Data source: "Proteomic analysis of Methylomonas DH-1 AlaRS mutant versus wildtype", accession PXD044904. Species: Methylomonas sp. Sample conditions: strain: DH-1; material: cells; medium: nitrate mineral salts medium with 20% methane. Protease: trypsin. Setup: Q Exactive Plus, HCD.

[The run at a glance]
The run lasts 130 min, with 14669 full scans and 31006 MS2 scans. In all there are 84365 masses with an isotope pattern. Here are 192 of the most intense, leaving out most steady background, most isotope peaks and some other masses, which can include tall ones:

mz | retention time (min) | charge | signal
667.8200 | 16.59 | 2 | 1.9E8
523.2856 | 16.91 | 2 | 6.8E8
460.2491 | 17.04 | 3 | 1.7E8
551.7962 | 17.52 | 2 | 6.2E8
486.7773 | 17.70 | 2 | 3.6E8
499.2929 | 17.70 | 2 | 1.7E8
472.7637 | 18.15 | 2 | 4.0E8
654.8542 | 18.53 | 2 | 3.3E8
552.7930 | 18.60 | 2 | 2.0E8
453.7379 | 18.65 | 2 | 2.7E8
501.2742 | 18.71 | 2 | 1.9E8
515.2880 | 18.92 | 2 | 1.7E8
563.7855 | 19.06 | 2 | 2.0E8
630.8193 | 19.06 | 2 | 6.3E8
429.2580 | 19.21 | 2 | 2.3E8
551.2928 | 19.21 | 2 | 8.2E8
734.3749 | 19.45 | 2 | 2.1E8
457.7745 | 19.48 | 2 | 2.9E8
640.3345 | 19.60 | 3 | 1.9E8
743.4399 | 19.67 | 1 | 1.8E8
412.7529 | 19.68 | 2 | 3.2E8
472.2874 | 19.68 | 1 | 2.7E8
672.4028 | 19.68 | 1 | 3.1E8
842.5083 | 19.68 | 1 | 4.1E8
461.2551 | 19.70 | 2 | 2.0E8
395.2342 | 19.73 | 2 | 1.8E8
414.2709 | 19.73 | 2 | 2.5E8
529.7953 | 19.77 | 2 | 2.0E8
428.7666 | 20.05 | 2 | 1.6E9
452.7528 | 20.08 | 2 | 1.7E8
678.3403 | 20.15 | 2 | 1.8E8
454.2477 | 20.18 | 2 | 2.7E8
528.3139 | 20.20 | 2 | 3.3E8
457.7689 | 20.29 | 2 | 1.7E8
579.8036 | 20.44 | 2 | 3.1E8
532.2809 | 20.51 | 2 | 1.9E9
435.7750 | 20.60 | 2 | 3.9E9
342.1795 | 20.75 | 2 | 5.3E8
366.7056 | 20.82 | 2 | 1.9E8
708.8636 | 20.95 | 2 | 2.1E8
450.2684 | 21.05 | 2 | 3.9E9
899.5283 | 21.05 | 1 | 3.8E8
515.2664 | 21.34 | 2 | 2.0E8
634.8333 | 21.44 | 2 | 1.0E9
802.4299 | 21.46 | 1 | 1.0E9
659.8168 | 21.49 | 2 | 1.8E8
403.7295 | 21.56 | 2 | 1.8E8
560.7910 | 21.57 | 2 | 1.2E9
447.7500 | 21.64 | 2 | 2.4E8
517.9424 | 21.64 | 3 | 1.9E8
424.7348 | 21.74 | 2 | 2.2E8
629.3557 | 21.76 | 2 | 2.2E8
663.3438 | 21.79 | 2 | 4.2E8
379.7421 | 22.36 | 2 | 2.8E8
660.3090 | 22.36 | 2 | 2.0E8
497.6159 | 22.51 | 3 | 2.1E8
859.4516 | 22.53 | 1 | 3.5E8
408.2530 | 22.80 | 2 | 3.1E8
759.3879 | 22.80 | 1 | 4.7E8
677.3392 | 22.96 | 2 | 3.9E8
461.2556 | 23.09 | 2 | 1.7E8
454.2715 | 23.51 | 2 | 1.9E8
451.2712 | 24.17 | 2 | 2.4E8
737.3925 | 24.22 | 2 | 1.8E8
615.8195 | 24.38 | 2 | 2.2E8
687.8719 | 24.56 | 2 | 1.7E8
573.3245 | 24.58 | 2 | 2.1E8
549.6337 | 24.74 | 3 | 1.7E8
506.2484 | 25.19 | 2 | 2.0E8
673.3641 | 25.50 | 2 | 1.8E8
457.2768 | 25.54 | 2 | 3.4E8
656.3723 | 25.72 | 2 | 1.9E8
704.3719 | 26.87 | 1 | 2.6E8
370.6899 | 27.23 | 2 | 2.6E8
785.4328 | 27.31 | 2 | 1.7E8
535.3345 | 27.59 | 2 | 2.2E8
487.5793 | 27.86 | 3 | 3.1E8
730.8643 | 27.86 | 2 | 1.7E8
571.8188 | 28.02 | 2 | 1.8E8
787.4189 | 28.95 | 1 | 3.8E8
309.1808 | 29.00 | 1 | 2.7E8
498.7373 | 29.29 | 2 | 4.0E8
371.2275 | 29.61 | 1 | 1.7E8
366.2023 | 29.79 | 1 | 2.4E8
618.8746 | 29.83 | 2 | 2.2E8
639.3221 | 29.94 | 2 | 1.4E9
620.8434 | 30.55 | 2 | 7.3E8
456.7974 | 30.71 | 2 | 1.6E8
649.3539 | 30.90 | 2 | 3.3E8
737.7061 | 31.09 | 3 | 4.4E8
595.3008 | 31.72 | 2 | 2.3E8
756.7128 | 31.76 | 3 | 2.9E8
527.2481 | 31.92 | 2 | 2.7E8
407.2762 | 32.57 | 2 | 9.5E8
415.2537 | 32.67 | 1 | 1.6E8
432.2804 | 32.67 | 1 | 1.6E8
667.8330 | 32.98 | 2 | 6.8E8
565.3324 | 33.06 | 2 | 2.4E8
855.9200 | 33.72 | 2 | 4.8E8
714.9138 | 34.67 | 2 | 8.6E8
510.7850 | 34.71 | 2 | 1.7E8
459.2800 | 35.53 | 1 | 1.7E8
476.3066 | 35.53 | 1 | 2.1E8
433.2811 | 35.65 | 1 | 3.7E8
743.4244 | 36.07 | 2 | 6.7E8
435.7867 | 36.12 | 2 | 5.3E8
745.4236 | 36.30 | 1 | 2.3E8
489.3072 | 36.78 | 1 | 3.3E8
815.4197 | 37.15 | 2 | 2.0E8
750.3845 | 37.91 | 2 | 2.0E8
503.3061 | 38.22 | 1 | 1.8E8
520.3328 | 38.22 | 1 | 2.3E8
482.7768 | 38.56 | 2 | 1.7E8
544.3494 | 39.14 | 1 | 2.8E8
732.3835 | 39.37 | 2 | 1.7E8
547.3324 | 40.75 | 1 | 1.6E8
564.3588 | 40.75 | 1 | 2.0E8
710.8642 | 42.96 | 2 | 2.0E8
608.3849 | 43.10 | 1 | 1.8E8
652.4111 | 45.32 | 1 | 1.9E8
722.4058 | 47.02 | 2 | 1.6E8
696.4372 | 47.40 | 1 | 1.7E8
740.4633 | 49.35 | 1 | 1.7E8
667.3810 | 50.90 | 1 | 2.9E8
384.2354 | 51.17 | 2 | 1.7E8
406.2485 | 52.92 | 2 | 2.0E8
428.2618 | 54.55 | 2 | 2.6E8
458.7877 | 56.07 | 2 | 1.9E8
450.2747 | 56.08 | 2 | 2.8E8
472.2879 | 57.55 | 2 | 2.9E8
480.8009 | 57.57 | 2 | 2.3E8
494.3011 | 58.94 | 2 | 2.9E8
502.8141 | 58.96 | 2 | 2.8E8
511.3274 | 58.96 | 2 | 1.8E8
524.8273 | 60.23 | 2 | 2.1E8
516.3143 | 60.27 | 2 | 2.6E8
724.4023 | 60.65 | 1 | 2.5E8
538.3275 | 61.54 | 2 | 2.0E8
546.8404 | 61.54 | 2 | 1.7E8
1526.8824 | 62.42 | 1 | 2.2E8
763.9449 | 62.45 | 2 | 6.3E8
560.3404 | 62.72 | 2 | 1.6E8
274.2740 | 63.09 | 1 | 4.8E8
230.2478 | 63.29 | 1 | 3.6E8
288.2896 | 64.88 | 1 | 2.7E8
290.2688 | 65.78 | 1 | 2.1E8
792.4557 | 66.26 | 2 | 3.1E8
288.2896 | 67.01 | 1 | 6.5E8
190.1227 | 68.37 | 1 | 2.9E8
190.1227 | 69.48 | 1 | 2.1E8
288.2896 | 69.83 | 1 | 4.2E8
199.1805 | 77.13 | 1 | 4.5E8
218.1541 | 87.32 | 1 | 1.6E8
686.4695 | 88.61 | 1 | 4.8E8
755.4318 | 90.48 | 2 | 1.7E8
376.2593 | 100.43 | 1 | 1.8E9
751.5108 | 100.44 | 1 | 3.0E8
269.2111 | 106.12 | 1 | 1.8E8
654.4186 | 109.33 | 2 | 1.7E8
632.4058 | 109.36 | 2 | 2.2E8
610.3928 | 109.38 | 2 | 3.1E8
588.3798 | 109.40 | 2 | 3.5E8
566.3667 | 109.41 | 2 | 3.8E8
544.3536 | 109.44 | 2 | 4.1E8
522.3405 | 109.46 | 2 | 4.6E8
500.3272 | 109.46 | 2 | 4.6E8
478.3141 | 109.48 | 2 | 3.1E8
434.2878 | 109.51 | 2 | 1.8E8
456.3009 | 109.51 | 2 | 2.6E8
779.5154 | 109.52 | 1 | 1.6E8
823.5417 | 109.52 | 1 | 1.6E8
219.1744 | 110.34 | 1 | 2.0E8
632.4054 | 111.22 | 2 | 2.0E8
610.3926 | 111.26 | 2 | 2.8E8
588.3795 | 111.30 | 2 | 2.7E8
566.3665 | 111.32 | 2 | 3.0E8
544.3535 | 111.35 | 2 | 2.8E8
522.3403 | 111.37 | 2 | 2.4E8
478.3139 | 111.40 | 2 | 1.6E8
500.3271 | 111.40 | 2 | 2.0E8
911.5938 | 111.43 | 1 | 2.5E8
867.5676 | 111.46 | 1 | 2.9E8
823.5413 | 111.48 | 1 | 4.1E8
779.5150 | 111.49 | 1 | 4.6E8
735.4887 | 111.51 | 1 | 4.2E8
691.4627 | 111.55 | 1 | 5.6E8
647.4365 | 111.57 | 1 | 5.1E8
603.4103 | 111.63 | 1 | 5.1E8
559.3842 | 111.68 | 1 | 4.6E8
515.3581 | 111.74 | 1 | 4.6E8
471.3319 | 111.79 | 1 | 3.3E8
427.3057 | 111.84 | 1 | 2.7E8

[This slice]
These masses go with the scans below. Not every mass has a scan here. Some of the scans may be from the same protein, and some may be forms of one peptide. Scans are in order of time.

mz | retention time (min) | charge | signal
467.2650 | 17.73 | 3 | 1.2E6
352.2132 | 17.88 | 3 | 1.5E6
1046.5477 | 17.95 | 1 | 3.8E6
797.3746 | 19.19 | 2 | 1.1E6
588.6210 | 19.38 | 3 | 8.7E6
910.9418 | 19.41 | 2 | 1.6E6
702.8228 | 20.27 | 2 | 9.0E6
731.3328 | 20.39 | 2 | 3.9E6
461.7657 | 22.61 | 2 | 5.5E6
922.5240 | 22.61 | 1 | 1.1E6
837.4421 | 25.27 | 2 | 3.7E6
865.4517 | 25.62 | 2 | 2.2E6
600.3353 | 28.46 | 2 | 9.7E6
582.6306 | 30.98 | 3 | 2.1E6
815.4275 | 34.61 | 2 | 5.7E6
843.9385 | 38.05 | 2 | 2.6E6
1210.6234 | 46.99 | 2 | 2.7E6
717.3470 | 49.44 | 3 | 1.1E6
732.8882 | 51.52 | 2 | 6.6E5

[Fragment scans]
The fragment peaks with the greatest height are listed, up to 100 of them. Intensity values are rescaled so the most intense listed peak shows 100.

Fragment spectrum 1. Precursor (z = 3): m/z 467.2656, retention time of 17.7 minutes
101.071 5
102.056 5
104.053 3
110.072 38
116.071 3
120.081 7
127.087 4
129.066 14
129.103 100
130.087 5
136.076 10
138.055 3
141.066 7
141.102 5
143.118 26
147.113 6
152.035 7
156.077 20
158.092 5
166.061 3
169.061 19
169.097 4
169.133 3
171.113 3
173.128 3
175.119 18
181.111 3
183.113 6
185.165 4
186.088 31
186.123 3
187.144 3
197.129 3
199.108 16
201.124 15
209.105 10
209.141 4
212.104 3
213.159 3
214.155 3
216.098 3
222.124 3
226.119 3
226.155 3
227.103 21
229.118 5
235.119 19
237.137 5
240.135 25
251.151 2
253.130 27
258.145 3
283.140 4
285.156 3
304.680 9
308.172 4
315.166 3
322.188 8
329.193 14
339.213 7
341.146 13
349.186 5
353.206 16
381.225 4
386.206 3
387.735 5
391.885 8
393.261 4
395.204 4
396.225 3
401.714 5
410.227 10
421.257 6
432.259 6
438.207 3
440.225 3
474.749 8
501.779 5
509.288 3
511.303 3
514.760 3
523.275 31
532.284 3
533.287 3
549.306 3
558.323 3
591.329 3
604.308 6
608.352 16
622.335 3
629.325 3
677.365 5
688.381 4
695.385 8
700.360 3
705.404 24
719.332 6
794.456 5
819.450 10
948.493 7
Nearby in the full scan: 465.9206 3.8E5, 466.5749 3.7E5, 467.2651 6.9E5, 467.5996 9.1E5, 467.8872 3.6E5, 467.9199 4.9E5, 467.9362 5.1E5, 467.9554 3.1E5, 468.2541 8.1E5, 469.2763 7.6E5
Peak assignments:
156.077 → y1
253.130 → y2
381.225 → y3
695.385 → y6
794.456 → y7
501.779 → y9++
558.323 → y10++
186.088 → b2
285.156 → b3
705.404 → b7
353.206 → b7++
819.450 → b8
410.227 → b8++
235.119 → y2-H2O
169.061 → b2-NH3
688.381 → b7-NH3
401.714 → b8-NH3++
158.092 → a2
308.172 → int(AHV)
315.166 → int(NSI)
322.188 → int(LAH)
421.257 → int(VLAH)
438.207 → int(HVNS)
101.071 → immonium Q
110.072 → immonium H
First choice: GQVLAHVNSIKPH
Confidence in the match: 99%
Alternative assignments: nothing close
From: Elongation factor Tu (tuf, A0A177MYY5, Methylomonas koyamae)

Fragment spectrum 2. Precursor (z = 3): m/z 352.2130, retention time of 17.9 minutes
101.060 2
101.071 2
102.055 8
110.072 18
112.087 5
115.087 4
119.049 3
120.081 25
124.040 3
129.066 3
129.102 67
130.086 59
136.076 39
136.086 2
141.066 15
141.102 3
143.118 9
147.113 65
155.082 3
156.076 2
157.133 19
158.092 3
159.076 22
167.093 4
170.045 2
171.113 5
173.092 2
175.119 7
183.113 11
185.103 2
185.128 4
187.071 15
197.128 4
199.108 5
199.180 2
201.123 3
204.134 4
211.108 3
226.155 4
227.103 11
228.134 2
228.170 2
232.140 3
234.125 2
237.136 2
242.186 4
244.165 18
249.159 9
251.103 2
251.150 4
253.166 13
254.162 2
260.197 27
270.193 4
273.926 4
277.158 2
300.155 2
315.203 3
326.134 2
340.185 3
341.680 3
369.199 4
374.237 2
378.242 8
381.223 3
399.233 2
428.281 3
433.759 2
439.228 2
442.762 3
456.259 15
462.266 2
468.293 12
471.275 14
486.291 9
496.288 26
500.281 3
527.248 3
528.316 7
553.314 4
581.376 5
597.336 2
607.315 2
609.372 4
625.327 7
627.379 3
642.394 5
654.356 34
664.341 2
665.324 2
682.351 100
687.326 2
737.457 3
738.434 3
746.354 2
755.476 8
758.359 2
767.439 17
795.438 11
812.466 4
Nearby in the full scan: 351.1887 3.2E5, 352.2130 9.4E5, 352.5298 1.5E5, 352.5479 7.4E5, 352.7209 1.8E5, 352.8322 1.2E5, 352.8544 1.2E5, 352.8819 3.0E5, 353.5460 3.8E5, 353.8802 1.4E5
Peak assignments:
147.113 → y1
260.197 → y2
486.291 → y4
642.394 → y5
755.476 → y6
378.242 → y6++
442.762 → y7++
471.275 → y8++
171.113 → b2
300.155 → b3
795.438 → b7
129.102 → y1-H2O
130.086 → y1-NH3
242.186 → y2-H2O
433.759 → y7-H2O++
462.266 → y8-H2O++
143.118 → a2
767.439 → a7
340.185 → int(PEI)
381.223 → int(ELR-H2O)
399.233 → int(ELR)
456.259 → int(GELR)
496.288 → int(ELRP)
102.055 → immonium E
112.087 → immonium R-NH3
First choice: IGELRPEIK
Confidence in the match: 98%
Alternative assignments: nothing close
From: Chromosome partition protein Smc (smc, A0A177N940, Methylomonas koyamae)

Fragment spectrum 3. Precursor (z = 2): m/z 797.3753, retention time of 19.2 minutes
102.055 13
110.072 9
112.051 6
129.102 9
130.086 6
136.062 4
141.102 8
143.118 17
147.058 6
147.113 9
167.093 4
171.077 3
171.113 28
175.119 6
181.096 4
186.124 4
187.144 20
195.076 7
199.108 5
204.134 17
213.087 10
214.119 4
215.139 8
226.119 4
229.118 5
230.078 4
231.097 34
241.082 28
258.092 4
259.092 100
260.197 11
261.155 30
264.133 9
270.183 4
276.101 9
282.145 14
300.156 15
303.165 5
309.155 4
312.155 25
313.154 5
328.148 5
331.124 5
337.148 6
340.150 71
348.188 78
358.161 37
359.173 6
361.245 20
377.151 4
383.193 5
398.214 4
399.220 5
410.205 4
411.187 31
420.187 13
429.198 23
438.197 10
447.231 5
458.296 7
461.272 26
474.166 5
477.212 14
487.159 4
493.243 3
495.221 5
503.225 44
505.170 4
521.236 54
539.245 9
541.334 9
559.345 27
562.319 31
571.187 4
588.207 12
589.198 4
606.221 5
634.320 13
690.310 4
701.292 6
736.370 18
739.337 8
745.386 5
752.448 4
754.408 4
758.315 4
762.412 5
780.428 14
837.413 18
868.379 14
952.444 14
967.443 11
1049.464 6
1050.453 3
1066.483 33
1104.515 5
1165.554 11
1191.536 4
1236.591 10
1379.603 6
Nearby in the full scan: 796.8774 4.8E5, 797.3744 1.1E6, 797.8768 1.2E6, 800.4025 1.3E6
Peak assignments:
175.119 → y1
447.231 → y4
739.337 → y6
868.379 → y7
967.443 → y8
1104.515 → y9
1191.536 → y10
1379.603 → y12
690.310 → y12++
215.139 → b2
837.413 → b8-H2O
187.144 → a2
102.055 → immonium E
110.072 → immonium H
First choice: TISTSHVEYESANR
Confidence in the match: 80%
Alternative assignments: nothing close
From: a variant or close relative of Elongation factor Tu (tuf, A0A177MYY5, Methylomonas koyamae), if the peptide is right

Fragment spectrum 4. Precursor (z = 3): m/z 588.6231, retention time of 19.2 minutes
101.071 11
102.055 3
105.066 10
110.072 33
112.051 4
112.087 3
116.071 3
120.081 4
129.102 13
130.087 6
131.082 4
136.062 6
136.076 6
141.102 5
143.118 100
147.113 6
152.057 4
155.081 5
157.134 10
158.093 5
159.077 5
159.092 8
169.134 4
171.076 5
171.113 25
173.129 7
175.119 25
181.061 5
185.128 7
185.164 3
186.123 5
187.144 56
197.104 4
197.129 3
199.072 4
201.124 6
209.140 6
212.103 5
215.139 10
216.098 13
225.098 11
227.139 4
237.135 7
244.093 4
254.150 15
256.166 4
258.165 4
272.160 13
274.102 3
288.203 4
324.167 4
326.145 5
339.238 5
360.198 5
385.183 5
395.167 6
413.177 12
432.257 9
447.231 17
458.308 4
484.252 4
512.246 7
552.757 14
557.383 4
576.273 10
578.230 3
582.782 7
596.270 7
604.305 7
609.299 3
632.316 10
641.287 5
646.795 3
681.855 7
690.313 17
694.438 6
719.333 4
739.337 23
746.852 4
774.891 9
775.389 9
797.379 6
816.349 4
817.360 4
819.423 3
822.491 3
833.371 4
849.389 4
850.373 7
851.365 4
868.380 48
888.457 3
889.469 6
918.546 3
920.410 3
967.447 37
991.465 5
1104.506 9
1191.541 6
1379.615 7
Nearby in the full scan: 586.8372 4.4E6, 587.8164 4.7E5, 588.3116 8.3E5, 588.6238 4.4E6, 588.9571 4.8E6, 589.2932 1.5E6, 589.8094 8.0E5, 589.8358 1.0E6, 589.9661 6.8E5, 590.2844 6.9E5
Peak assignments:
175.119 → y1
360.198 → y3
447.231 → y4
576.273 → y5
739.337 → y6
868.380 → y7
967.447 → y8
1104.506 → y9
552.757 → y9++
1191.541 → y10
596.270 → y10++
646.795 → y11++
1379.615 → y12
690.313 → y12++
746.852 → y13++
797.379 → y14++
171.113 → b2
272.160 → b3
158.093 → y1-NH3
850.373 → y7-H2O
254.150 → b3-H2O
143.118 → a2
131.082 → int(SA-CO)
159.077 → int(SA)
173.129 → int(IS-CO)
187.144 → int(IT-CO)
197.104 → int(SH-CO)
197.129 → int(IT-H2O)
201.124 → int(IS)
209.140 → int(HV-CO)
215.139 → int(IT)
225.098 → int(SH)
237.135 → int(HV)
324.167 → int(SHV)
326.145 → int(TSH)
413.177 → int(STSH)
102.055 → immonium E
110.072 → immonium H
112.087 → immonium R-NH3
136.076 → immonium Y
First choice: GITISTSHVEYESANR
Confidence in the match: 99%
Alternative assignments: nothing close
From: a variant or close relative of Elongation factor Tu (tuf, A0A177MYY5, Methylomonas koyamae)

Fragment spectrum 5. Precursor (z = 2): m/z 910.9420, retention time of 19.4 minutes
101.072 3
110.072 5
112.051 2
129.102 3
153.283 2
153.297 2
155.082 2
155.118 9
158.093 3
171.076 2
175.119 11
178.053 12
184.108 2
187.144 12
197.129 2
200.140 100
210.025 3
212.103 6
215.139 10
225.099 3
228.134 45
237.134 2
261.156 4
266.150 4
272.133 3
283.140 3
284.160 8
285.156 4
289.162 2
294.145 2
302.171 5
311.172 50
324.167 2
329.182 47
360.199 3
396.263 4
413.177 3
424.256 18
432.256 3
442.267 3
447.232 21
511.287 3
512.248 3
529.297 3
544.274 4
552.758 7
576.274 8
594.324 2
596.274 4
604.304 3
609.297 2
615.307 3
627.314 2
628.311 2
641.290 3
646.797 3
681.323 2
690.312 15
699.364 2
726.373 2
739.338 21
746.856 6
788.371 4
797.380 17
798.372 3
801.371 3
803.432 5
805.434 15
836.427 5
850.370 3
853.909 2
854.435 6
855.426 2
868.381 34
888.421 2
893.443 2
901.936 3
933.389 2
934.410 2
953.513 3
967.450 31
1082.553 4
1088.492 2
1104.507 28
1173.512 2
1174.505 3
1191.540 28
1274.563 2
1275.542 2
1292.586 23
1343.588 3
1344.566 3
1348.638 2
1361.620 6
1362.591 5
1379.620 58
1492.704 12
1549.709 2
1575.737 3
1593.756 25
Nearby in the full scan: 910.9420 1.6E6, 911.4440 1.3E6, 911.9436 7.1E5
Compared with scan 4, the neutral mass is about 57.02 Da heavier. Shared peaks include scan 4's y9++, y10, y10++, y11++, y12, y12++, y13++ and y14++. Shifted by that mass: that scan's b2 to 228.134, b3 to 329.182.
Peak assignments:
175.119 → y1
289.162 → y2
360.199 → y3
447.232 → y4
576.274 → y5
739.338 → y6
868.381 → y7
967.450 → y8
1104.507 → y9
552.758 → y9++
1191.540 → y10
596.274 → y10++
1292.586 → y11
646.797 → y11++
1379.620 → y12
690.312 → y12++
1492.704 → y13
746.856 → y13++
1593.756 → y14
797.380 → y14++
228.134 → b2
329.182 → b3
442.267 → b4
529.297 → b5
854.435 → b8
953.513 → b9
1082.553 → b10
158.093 → y1-NH3
272.133 → y2-NH3
850.370 → y7-H2O
1174.505 → y10-NH3
1361.620 → y12-H2O
1362.591 → y12-NH3
1575.737 → y14-H2O
788.371 → y14-H2O++
311.172 → b3-H2O
424.256 → b4-H2O
511.287 → b5-H2O
699.364 → b7-H2O
836.427 → b8-H2O
200.140 → a2
901.936 → precursor-H2O++
187.144 → int(IT-CO)
197.129 → int(IT-H2O)
215.139 → int(IT)
225.099 → int(SH)
237.134 → int(HV)
284.160 → int(TIS-H2O)
302.171 → int(TIS)
324.167 → int(SHV)
413.177 → int(STSH)
110.072 → immonium H
First choice: [+57.0215]-GITISTSHVEYESANR
Confidence in the match: 70%
Alternative assignments: nothing close
From: a variant or close relative of Elongation factor Tu (tuf, A0A177MYY5, Methylomonas koyamae), if the peptide is right

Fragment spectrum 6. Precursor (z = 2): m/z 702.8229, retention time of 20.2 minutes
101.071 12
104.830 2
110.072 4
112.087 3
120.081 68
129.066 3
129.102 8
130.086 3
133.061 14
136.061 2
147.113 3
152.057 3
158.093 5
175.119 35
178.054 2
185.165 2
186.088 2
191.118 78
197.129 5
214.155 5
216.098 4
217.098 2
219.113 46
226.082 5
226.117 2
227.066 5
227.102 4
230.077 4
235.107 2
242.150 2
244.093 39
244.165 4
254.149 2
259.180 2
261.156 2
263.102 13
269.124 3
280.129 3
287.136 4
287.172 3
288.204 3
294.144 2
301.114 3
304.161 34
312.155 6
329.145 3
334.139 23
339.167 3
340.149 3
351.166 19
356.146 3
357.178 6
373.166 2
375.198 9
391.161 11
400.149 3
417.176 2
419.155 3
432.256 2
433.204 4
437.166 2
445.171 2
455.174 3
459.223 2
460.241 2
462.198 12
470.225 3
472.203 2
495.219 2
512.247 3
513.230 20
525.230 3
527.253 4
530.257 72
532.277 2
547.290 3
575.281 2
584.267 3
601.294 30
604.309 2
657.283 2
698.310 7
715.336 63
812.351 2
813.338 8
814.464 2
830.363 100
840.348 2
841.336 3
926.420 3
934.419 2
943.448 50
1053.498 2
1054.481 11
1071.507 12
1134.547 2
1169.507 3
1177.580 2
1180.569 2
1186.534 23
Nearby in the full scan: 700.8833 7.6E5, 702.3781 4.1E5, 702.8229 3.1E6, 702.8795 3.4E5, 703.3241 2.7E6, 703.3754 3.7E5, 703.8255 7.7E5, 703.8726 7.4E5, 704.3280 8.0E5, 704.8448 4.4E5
Peak assignments:
175.119 → y1
304.161 → y2
433.204 → y3
530.257 → y4
601.294 → y5
715.336 → y6
830.363 → y7
943.448 → y8
1071.507 → y9
1186.534 → y10
219.113 → b2
334.139 → b3
462.198 → b4
575.281 → b5
158.093 → y1-NH3
287.136 → y2-NH3
512.247 → y4-H2O
513.230 → y4-NH3
584.267 → y5-NH3
698.310 → y6-NH3
812.351 → y7-H2O
813.338 → y7-NH3
926.420 → y8-NH3
1053.498 → y9-H2O
1054.481 → y9-NH3
527.253 → y9-H2O++
1169.507 → y10-NH3
445.171 → b4-NH3
191.118 → a2
547.290 → a5
186.088 → int(NA)
214.155 → int(QI-CO)
216.098 → int(DQ-CO)
227.102 → int(PE)
230.077 → int(DN)
235.107 → int(FD-CO)
242.150 → int(QI)
244.093 → int(DQ)
263.102 → int(FD)
301.114 → int(DNA)
356.146 → int(PEE)
357.178 → int(DQI)
391.161 → int(FDQ)
472.203 → int(DQID)
101.071 → immonium Q
112.087 → immonium R-NH3
120.081 → immonium F
First choice: AFDQIDNAPEER
Confidence in the match: 99%
Alternative assignments: nothing close
From: Elongation factor Tu (tuf, A0A177MYY5, Methylomonas koyamae)

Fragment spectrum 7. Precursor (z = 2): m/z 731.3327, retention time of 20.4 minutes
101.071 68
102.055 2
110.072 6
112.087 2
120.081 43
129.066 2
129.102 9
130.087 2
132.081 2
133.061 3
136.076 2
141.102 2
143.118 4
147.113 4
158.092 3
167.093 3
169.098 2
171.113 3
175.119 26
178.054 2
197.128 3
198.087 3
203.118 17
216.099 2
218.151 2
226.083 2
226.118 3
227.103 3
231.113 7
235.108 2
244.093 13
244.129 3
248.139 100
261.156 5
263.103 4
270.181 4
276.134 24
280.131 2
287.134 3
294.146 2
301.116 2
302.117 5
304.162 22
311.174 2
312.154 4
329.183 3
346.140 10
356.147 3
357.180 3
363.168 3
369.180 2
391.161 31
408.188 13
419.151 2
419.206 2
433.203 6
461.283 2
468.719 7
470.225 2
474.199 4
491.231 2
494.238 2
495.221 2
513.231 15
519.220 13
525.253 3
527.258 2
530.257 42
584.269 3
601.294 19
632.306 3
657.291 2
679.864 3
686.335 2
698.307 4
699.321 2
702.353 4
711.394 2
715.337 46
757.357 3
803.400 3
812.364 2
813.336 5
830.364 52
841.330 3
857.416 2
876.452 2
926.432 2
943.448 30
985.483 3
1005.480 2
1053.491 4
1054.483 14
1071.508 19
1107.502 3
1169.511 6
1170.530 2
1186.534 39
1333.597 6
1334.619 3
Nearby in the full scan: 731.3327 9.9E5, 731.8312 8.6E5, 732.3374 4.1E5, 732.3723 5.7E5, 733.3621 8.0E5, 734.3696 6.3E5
Against scan 6, the neutral mass is about 57.02 Da heavier. Shared peaks include that scan's y3, y4, y5, y6, y7, y8, y9 and y10. Moved by the same mass: scan 6's b2 to 276.134, b3 to 391.161, b4 to 519.220, b5 to 632.306.
Peak assignments:
175.119 → y1
304.162 → y2
433.203 → y3
530.257 → y4
601.294 → y5
715.337 → y6
830.364 → y7
943.448 → y8
1071.508 → y9
1186.534 → y10
1333.597 → y11
129.066 → b1
276.134 → b2
391.161 → b3
519.220 → b4
632.306 → b5
158.092 → y1-NH3
287.134 → y2-NH3
513.231 → y4-NH3
584.269 → y5-NH3
698.307 → y6-NH3
813.336 → y7-NH3
1053.491 → y9-H2O
1054.483 → y9-NH3
1169.511 → y10-NH3
101.071 → a1
248.139 → a2
363.168 → a3
141.102 → int(AP-CO)
169.098 → int(AP)
216.099 → int(DQ-CO)
227.103 → int(PE)
235.108 → int(FD-CO)
244.093 → int(DQ)
263.103 → int(FD)
301.116 → int(DNA)
356.147 → int(PEE)
357.180 → int(DQI)
102.055 → immonium E
112.087 → immonium R-NH3
120.081 → immonium F
First choice: [+57.0215]-AFDQIDNAPEER
Confidence in the match: 90%
Alternative assignments: nothing close
From: Elongation factor Tu (tuf, A0A177MYY5, Methylomonas koyamae)

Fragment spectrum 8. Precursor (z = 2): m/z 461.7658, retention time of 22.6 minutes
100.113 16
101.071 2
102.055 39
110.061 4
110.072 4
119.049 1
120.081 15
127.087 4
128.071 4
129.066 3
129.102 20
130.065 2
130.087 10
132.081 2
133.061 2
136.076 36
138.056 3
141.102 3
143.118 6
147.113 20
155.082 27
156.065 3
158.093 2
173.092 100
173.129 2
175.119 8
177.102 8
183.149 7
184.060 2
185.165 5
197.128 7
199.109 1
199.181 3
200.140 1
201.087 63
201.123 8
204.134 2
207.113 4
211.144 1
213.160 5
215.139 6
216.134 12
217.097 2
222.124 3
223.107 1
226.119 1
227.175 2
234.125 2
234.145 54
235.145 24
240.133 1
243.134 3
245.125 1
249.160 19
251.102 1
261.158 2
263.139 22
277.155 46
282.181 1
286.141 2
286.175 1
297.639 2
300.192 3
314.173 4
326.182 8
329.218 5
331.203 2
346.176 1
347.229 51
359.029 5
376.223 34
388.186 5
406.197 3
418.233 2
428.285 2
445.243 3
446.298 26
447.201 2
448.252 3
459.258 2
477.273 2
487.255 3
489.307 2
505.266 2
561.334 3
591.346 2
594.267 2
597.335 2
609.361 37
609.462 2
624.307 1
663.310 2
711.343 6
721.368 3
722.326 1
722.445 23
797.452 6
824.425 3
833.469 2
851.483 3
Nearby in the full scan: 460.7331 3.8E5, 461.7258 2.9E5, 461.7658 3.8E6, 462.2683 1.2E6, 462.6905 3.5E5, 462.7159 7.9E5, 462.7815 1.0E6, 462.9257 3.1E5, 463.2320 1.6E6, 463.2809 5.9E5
Peak assignments:
147.113 → y1
234.145 → y2
347.229 → y3
446.298 → y4
609.361 → y5
722.445 → y6
851.483 → y7
201.087 → b2
314.173 → b3
129.102 → y1-H2O
130.087 → y1-NH3
216.134 → y2-H2O
329.218 → y3-H2O
428.285 → y4-H2O
215.139 → y4-NH3++
591.346 → y5-H2O
833.469 → y7-H2O
173.092 → a2
286.175 → a3
173.129 → int(LS-CO)
185.165 → int(VL-CO)
201.123 → int(LS)
213.160 → int(VL)
235.145 → int(YV-CO)
243.134 → int(EI)
249.160 → int(IY-CO)
263.139 → int(YV)
277.155 → int(IY)
282.181 → int(VLS-H2O)
300.192 → int(VLS)
376.223 → int(IYV)
388.186 → int(EIY-H2O)
406.197 → int(EIY)
489.307 → int(IYVL)
505.266 → int(EIYV)
102.055 → immonium E
136.076 → immonium Y
First choice: AEIYVLSK
Confidence in the match: 99%
Alternative assignments: nothing close
From: Elongation factor Tu (tuf, A0A177MYY5, Methylomonas koyamae)

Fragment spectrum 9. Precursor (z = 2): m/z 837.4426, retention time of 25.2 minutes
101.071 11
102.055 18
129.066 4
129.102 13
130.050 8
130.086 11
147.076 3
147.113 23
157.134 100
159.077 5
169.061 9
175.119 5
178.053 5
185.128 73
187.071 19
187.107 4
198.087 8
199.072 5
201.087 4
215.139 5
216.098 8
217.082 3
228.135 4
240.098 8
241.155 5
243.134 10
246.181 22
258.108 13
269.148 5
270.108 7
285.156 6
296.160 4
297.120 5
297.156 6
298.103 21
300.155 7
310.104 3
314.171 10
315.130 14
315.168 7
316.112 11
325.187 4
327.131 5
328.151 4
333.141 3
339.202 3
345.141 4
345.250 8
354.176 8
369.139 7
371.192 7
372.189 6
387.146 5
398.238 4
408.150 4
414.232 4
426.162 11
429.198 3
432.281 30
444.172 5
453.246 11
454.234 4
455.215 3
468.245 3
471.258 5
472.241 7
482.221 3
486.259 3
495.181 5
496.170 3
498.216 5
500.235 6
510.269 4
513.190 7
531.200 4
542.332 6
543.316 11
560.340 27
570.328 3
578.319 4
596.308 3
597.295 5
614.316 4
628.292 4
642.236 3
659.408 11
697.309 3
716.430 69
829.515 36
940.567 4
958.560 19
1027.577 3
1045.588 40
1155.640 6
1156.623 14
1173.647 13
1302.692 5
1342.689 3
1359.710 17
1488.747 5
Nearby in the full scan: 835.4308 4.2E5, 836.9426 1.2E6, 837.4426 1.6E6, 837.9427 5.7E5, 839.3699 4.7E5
Peak assignments:
147.113 → y1
246.181 → y2
345.250 → y3
432.281 → y4
560.340 → y5
659.408 → y6
716.430 → y7
829.515 → y8
958.560 → y9
1045.588 → y10
1173.647 → y11
1302.692 → y12
1359.710 → y13
1488.747 → y14
185.128 → b2
314.171 → b3
371.192 → b4
500.235 → b5
628.292 → b6
129.102 → y1-H2O
130.086 → y1-NH3
542.332 → y5-H2O
543.316 → y5-NH3
1027.577 → y10-H2O
1155.640 → y11-H2O
1156.623 → y11-NH3
578.319 → y11-H2O++
1342.689 → y13-NH3
296.160 → b3-H2O
482.221 → b5-H2O
697.309 → b7-H2O
157.134 → a2
472.241 → a5
159.077 → int(EG-CO)
169.061 → int(EG-H2O)
187.071 → int(EG)
187.107 → int(SV)
198.087 → int(QS-H2O)
199.072 → int(SE-H2O)
215.139 → int(LE-CO)
216.098 → int(QS)
217.082 → int(SE)
228.135 → int(VQ)
240.098 → int(EQ-H2O)
243.134 → int(LE)
258.108 → int(EQ)
285.156 → int(GVQ)
297.120 → int(GEQ-H2O)
297.156 → int(VQS-H2O)
298.103 → int(EGE-H2O)
300.155 → int(LEG)
315.130 → int(GEQ)
315.168 → int(VQS)
316.112 → int(EGE)
327.131 → int(EQS-H2O)
345.141 → int(EQS)
372.189 → int(GVQS)
398.238 → int(IGVQ)
414.232 → int(VQSV)
429.198 → int(LEGE)
444.172 → int(EGEQ)
101.071 → immonium Q
102.055 → immonium E
First choice: ALEGEQSEIGVQSVVK selected as M+1
Confidence in the match: 99%
Alternative assignments: nothing close
From: Elongation factor Tu (tuf, A0A177MYY5, Methylomonas koyamae)

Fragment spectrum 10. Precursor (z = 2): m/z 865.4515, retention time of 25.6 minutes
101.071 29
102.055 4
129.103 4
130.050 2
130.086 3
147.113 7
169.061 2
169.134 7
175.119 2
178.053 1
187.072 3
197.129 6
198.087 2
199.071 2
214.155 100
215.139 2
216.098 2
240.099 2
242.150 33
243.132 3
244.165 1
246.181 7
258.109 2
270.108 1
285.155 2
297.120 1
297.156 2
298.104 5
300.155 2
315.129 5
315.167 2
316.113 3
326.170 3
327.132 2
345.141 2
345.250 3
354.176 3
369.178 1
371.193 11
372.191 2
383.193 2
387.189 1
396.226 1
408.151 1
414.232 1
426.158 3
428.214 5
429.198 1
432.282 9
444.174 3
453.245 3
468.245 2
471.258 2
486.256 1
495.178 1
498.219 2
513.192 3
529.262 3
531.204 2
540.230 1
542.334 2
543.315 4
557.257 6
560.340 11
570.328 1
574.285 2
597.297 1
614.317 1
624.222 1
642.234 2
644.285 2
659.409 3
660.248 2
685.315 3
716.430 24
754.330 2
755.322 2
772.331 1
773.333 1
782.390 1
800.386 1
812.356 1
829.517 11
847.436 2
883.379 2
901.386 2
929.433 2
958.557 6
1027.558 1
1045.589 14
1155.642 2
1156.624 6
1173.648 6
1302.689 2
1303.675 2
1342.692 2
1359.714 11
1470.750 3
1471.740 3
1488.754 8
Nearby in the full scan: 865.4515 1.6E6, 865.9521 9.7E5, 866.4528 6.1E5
Peak assignments:
147.113 → y1
246.181 → y2
345.250 → y3
432.282 → y4
560.340 → y5
659.409 → y6
716.430 → y7
829.517 → y8
958.557 → y9
1045.589 → y10
1173.648 → y11
1302.689 → y12
1359.714 → y13
1488.754 → y14
242.150 → b2
371.193 → b3
428.214 → b4
557.257 → b5
685.315 → b6
901.386 → b8
129.103 → y1-H2O
130.086 → y1-NH3
542.334 → y5-H2O
543.315 → y5-NH3
1155.642 → y11-H2O
1156.624 → y11-NH3
1342.692 → y13-NH3
1470.750 → y14-H2O
1471.740 → y14-NH3
754.330 → b7-H2O
755.322 → b7-NH3
883.379 → b8-H2O
101.071 → a1
214.155 → a2
529.262 → a5
169.061 → int(EG-H2O)
187.072 → int(EG)
198.087 → int(QS-H2O)
215.139 → int(LE-CO)
216.098 → int(QS)
240.099 → int(EQ-H2O)
243.132 → int(LE)
258.109 → int(EQ)
285.155 → int(GVQ)
297.120 → int(GEQ-H2O)
297.156 → int(VQS-H2O)
298.104 → int(EGE-H2O)
300.155 → int(LEG)
315.129 → int(GEQ)
315.167 → int(VQS)
316.113 → int(EGE)
327.132 → int(EQS-H2O)
345.141 → int(EQS)
387.189 → int(SEIG)
414.232 → int(VQSV)
429.198 → int(LEGE)
444.174 → int(EGEQ)
102.055 → immonium E
First choice: [+57.0215]-ALEGEQSEIGVQSVVK
Confidence in the match: 60%
Alternative assignments: nothing close
From: Elongation factor Tu (tuf, A0A177MYY5, Methylomonas koyamae), if the peptide is right

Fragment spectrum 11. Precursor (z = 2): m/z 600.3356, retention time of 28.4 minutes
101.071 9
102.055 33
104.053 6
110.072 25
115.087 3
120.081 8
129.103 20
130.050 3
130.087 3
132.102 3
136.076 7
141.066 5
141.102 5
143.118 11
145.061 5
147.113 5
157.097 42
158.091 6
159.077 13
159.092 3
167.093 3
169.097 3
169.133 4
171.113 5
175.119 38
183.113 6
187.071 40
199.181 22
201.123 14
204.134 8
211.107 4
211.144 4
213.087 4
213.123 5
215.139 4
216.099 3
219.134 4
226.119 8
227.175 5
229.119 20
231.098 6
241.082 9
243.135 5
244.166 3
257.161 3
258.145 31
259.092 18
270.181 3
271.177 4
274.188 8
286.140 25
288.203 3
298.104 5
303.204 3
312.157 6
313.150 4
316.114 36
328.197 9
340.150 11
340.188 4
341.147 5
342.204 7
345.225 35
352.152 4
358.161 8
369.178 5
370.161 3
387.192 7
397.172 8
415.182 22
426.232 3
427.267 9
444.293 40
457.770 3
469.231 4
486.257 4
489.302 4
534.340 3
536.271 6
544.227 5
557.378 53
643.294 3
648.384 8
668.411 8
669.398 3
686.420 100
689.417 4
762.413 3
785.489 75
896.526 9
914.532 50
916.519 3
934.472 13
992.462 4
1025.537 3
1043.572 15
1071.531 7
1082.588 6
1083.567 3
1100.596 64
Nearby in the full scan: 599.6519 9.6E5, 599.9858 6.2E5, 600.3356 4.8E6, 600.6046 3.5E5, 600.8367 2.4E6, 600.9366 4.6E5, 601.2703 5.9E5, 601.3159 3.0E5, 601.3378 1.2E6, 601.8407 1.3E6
Peak assignments:
175.119 → y1
288.203 → y2
345.225 → y3
444.293 → y4
557.378 → y5
686.420 → y6
785.489 → y7
914.532 → y8
457.770 → y8++
1043.572 → y9
1100.596 → y10
157.097 → b2
286.140 → b3
415.182 → b4
643.294 → b6
158.091 → y1-NH3
271.177 → y2-NH3
328.197 → y3-NH3
427.267 → y4-NH3
668.411 → y6-H2O
669.398 → y6-NH3
896.526 → y8-H2O
1082.588 → y10-H2O
1083.567 → y10-NH3
397.172 → b4-H2O
129.103 → a2
258.145 → a3
143.118 → int(GI-CO)
159.077 → int(GE-CO)
171.113 → int(GI)
187.071 → int(GE)
201.123 → int(EV-CO)
211.107 → int(EV-H2O)
215.139 → int(EI-CO)
229.119 → int(EV)
231.098 → int(EE-CO)
241.082 → int(EE-H2O)
243.135 → int(EI)
259.092 → int(EE)
270.181 → int(IVG)
298.104 → int(GEE-H2O)
316.114 → int(GEE)
340.150 → int(EEV-H2O)
342.204 → int(VEI)
358.161 → int(EEV)
102.055 → immonium E
First choice: VGEEVEIVGIR
Confidence in the match: 99%
Alternative assignments: nothing close
From: Elongation factor Tu (tuf, A0A177MYY5, Methylomonas koyamae)

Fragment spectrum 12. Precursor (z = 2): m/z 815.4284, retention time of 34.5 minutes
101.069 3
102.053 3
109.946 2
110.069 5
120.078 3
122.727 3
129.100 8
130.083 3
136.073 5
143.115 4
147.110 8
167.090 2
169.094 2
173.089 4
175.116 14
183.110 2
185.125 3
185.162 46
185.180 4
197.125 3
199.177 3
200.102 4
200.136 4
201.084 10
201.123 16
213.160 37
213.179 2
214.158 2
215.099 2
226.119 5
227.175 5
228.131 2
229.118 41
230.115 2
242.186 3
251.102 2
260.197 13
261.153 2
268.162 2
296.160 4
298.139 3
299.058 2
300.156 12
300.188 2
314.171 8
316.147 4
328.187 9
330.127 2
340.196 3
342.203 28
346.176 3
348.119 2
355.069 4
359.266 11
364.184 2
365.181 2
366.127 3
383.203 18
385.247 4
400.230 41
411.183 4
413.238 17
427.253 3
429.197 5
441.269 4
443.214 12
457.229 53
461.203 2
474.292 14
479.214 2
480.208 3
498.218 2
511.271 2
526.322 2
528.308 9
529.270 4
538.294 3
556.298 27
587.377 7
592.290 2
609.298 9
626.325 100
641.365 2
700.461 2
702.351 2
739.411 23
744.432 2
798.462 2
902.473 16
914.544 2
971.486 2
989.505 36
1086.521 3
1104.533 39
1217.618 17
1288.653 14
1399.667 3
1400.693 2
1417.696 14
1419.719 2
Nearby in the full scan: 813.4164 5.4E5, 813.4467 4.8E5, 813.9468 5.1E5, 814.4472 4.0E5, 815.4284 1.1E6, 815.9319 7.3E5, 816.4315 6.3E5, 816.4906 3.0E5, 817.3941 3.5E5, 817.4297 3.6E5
Peak assignments:
400.230 → y3
529.270 → y4
626.325 → y5
739.411 → y6
902.473 → y7
989.505 → y8
1104.533 → y9
1217.618 → y10
1288.653 → y11
1417.696 → y12
213.160 → b2
342.203 → b3
413.238 → b4
526.322 → b5
383.203 → y3-NH3
609.298 → y5-NH3
971.486 → y8-H2O
1086.521 → y9-H2O
385.247 → a4
201.123 → int(VE-CO)
226.119 → int(PQ)
229.118 → int(VE)
251.102 → int(SY)
296.160 → int(EAL-H2O)
300.156 → int(VEA)
314.171 → int(EAL)
346.176 → int(SYI-H2O)
348.119 → int(DSY-H2O)
364.184 → int(SYI)
366.127 → int(DSY)
429.197 → int(EALD)
479.214 → int(LDSY)
First choice: LVEALDSYIPEPQR
Confidence in the match: 99%
Alternative assignments: nothing close
From: Elongation factor Tu (tuf, A0A177MYY5, Methylomonas koyamae)

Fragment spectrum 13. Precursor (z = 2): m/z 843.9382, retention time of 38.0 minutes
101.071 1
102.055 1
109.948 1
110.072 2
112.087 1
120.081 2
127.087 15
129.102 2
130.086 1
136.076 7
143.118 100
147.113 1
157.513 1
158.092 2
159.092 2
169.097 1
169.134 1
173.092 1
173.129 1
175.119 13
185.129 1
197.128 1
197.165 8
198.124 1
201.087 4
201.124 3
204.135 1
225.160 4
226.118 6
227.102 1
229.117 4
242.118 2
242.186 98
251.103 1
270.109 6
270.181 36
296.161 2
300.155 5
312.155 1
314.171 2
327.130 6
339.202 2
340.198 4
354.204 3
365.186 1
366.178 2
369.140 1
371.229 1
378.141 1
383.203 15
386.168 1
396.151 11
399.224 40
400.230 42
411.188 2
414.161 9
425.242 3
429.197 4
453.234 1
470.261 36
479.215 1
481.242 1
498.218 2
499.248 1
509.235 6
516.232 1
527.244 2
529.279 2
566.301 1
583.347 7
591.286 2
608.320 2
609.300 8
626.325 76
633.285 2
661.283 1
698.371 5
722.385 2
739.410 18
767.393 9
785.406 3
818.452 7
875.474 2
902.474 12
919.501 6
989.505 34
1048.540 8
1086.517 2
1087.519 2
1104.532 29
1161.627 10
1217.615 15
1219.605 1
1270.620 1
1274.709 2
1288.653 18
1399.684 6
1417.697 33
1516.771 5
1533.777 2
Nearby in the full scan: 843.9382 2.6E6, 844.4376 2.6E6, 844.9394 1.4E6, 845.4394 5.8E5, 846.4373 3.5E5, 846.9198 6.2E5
Relative to scan 12, this peptide measures about 57.02 Da heavier. Shared peaks include scan 12's y5, y6, y7, y8, y9, y10, y11 and y12. Moved by the same mass: that scan's b2 to 270.181, b3 to 399.224, b4 to 470.261, b5 to 583.347.
Peak assignments:
175.119 → y1
400.230 → y3
626.325 → y5
739.410 → y6
902.474 → y7
989.505 → y8
1104.532 → y9
1217.615 → y10
1288.653 → y11
1417.697 → y12
1516.771 → y13
270.181 → b2
399.224 → b3
470.261 → b4
583.347 → b5
698.371 → b6
785.406 → b7
158.092 → y1-NH3
383.203 → y3-NH3
608.320 → y5-H2O
722.385 → y6-NH3
1086.517 → y9-H2O
1399.684 → y12-H2O
767.393 → b7-H2O
143.118 → a1
242.186 → a2
371.229 → a3
173.092 → int(EA-CO)
185.129 → int(AL)
198.124 → int(PQ-CO)
201.087 → int(EA)
201.124 → int(VE-CO)
226.118 → int(PQ)
227.102 → int(PE)
229.117 → int(VE)
251.103 → int(SY)
296.161 → int(EAL-H2O)
300.155 → int(VEA)
314.171 → int(EAL)
429.197 → int(EALD)
479.215 → int(LDSY)
101.071 → immonium Q
102.055 → immonium E
112.087 → immonium R-NH3
136.076 → immonium Y
1087.519 → y9-H2O isotope
First choice: [+57.0215]-LVEALDSYIPEPQR
Confidence in the match: 90%
Alternative assignments: nothing close
From: Elongation factor Tu (tuf, A0A177MYY5, Methylomonas koyamae)

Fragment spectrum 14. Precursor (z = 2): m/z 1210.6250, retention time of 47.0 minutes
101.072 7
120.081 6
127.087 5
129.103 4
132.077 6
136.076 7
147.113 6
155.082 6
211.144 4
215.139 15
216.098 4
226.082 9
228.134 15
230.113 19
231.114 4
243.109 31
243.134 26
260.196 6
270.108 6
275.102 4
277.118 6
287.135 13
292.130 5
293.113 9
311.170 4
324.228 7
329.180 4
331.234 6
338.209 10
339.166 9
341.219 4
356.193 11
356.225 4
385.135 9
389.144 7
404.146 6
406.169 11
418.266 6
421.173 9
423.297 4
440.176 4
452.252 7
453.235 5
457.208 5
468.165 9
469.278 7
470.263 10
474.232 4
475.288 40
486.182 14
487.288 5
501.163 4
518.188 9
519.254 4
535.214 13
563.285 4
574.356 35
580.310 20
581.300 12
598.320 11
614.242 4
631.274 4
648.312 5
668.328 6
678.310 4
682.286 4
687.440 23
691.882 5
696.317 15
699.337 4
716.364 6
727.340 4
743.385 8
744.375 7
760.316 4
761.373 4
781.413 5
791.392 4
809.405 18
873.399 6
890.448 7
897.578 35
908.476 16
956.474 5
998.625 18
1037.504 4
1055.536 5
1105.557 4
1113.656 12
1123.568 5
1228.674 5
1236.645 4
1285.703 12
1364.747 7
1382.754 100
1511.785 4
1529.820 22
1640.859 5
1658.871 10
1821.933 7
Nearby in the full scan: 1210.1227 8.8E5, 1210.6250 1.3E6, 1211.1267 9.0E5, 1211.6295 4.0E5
Peak assignments:
147.113 → y1
260.196 → y2
331.234 → y3
418.266 → y4
475.288 → y5
574.356 → y6
687.440 → y7
897.578 → y9
998.625 → y10
1113.656 → y11
1228.674 → y12
1285.703 → y13
1382.754 → y14
691.882 → y14++
1529.820 → y15
1658.871 → y16
1821.933 → y17
243.134 → b2
470.263 → b4
598.320 → b5
1037.504 → b8
129.103 → y1-H2O
1364.747 → y14-H2O
1640.859 → y16-H2O
338.209 → b3-H2O
452.252 → b4-H2O
453.235 → b4-NH3
580.310 → b5-H2O
581.300 → b5-NH3
873.399 → b7-NH3
215.139 → a2
127.087 → int(PG-CO)
155.082 → int(PG)
211.144 → int(PI)
216.098 → int(GSA)
228.134 → int(LN)
243.109 → int(NQ)
270.108 → int(PGD)
275.102 → int(YE-H2O)
277.118 → int(EF)
292.130 → int(QY)
293.113 → int(YE)
324.228 → int(PII)
329.180 → int(GSAL)
341.219 → int(LLN)
356.193 → int(LNQ)
385.135 → int(PGDD)
421.173 → int(QYE)
423.297 → int(PIIV)
469.278 → int(LLNQ)
486.182 → int(PGDDT)
519.254 → int(LNQY)
535.214 → int(NQYE)
101.072 → immonium Q
120.081 → immonium F
136.076 → immonium Y
First choice: ELLNQYEFPGDDTPIIVGSALK selected as M+1
Confidence in the match: 99%
Alternative assignments: nothing close
From: Elongation factor Tu (tuf, A0A177MYY5, Methylomonas koyamae)

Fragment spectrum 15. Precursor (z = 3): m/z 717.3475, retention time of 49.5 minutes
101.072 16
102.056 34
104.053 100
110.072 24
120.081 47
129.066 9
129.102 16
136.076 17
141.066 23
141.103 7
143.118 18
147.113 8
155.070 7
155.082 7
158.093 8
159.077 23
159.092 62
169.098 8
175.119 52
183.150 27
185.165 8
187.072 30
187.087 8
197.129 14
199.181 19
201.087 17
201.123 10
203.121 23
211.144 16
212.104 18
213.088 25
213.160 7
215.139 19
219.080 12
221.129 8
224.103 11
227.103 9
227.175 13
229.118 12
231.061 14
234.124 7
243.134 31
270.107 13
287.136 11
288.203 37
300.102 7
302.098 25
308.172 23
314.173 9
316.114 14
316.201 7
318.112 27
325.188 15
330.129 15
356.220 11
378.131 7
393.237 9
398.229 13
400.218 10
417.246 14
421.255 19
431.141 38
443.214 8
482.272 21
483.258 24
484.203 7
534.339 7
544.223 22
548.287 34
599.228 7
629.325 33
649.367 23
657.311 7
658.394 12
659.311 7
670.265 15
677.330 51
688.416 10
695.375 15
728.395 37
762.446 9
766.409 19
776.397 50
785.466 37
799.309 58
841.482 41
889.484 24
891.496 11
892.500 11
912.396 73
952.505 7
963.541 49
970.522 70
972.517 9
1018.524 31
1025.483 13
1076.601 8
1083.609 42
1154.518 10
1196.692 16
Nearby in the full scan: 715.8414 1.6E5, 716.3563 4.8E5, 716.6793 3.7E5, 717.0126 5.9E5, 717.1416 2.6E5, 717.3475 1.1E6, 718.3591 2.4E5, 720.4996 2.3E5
Peak assignments:
175.119 → y1
288.203 → y2
417.246 → y3
548.287 → y4
677.330 → y5
776.397 → y6
889.484 → y7
1018.524 → y8
187.072 → b2
318.112 → b3
158.093 → y1-NH3
400.218 → y3-NH3
300.102 → b3-H2O
159.077 → a2
330.129 → int(VDD)
356.220 → int(ELI)
102.056 → immonium E
104.053 → immonium M
First choice: ADMVDDEELIELVEMEIR selected as M+1
Confidence in the match: 90%
Alternative assignments: nothing close
From: Elongation factor Tu (tuf, A0A177MYY5, Methylomonas koyamae)

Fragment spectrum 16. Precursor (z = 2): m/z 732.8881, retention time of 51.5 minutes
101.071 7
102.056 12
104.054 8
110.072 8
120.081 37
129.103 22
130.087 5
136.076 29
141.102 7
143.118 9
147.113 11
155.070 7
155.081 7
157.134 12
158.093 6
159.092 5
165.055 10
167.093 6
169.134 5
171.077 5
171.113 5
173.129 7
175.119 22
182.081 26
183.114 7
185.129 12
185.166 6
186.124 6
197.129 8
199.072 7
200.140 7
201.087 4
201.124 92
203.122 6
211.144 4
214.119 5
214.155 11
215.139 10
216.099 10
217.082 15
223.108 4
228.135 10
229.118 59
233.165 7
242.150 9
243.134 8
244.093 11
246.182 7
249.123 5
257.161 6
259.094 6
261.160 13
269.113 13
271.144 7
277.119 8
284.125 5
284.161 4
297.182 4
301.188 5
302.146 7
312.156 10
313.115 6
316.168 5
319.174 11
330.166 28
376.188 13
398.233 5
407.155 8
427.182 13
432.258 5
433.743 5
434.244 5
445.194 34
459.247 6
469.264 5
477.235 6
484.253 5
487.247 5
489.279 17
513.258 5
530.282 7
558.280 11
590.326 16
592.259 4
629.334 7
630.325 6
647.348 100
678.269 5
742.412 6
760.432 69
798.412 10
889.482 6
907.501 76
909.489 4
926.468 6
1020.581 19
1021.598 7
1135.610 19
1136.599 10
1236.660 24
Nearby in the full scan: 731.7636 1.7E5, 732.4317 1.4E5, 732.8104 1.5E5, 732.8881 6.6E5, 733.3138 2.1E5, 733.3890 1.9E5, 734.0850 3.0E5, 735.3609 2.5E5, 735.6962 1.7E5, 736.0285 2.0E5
Peak assignments:
175.119 → y1
319.174 → y3
432.258 → y4
489.279 → y5
590.326 → y6
647.348 → y7
760.432 → y8
907.501 → y9
1020.581 → y10
1135.610 → y11
1236.660 → y12
229.118 → b2
330.166 → b3
445.194 → b4
558.280 → b5
158.093 → y1-NH3
302.146 → y3-NH3
629.334 → y7-H2O
630.325 → y7-NH3
889.482 → y9-H2O
312.156 → b3-H2O
427.182 → b4-H2O
201.124 → a2
530.282 → a5
143.118 → int(LG-CO)
171.113 → int(LG)
197.129 → int(IT-H2O)
199.072 → int(TD-H2O)
215.139 → int(IT)
216.099 → int(GTG)
217.082 → int(TD)
228.135 → int(GLG)
233.165 → int(LF-CO)
261.160 → int(LF)
376.188 → int(DLF)
477.235 → int(TDLF)
120.081 → immonium F
First choice: DITDLFLGTGLGSR
Confidence in the match: 99%
Alternative assignments: nothing close
From: Chromosome partition protein Smc (smc, A0A177N940, Methylomonas koyamae)

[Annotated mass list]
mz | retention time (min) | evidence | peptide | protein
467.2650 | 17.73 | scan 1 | GQVLAHVNSIKPH | tuf
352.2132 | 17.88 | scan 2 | IGELRPEIK | smc
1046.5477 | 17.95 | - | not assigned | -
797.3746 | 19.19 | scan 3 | TISTSHVEYESANR (uncertain) | a variant or close relative of tuf, if the peptide is right
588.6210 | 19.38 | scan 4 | GITISTSHVEYESANR | a variant or close relative of tuf
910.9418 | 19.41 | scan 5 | [+57.0215]-GITISTSHVEYESANR (uncertain) | a variant or close relative of tuf, if the peptide is right
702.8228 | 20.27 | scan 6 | AFDQIDNAPEER | tuf
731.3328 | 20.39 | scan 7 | [+57.0215]-AFDQIDNAPEER | tuf
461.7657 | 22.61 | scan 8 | AEIYVLSK | tuf
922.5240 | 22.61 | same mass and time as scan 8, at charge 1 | AEIYVLSK | tuf
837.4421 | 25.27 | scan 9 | ALEGEQSEIGVQSVVK selected as M+1 | tuf
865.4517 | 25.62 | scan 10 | [+57.0215]-ALEGEQSEIGVQSVVK (uncertain) | tuf, if the peptide is right
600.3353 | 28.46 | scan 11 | VGEEVEIVGIR | tuf
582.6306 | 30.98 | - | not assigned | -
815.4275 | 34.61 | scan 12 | LVEALDSYIPEPQR | tuf
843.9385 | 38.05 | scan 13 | [+57.0215]-LVEALDSYIPEPQR | tuf
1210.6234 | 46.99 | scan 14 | ELLNQYEFPGDDTPIIVGSALK selected as M+1 | tuf
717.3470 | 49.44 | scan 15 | ADMVDDEELIELVEMEIR selected as M+1 | tuf
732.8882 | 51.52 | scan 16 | DITDLFLGTGLGSR | smc

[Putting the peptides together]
- Scans 1, 4, 6, 7, 8, 9, 11, 12, 13, 14 and 15: 9 peptides of Elongation factor Tu (tuf, A0A177MYY5, Methylomonas koyamae) or of its close relatives. Scans 3, 5 and 10 may belong here too.
- Scans 2 and 16: 2 peptides of Chromosome partition protein Smc (smc, A0A177N940, Methylomonas koyamae). These scans cover residues 126-139 and 466-474 of its 1165 residues.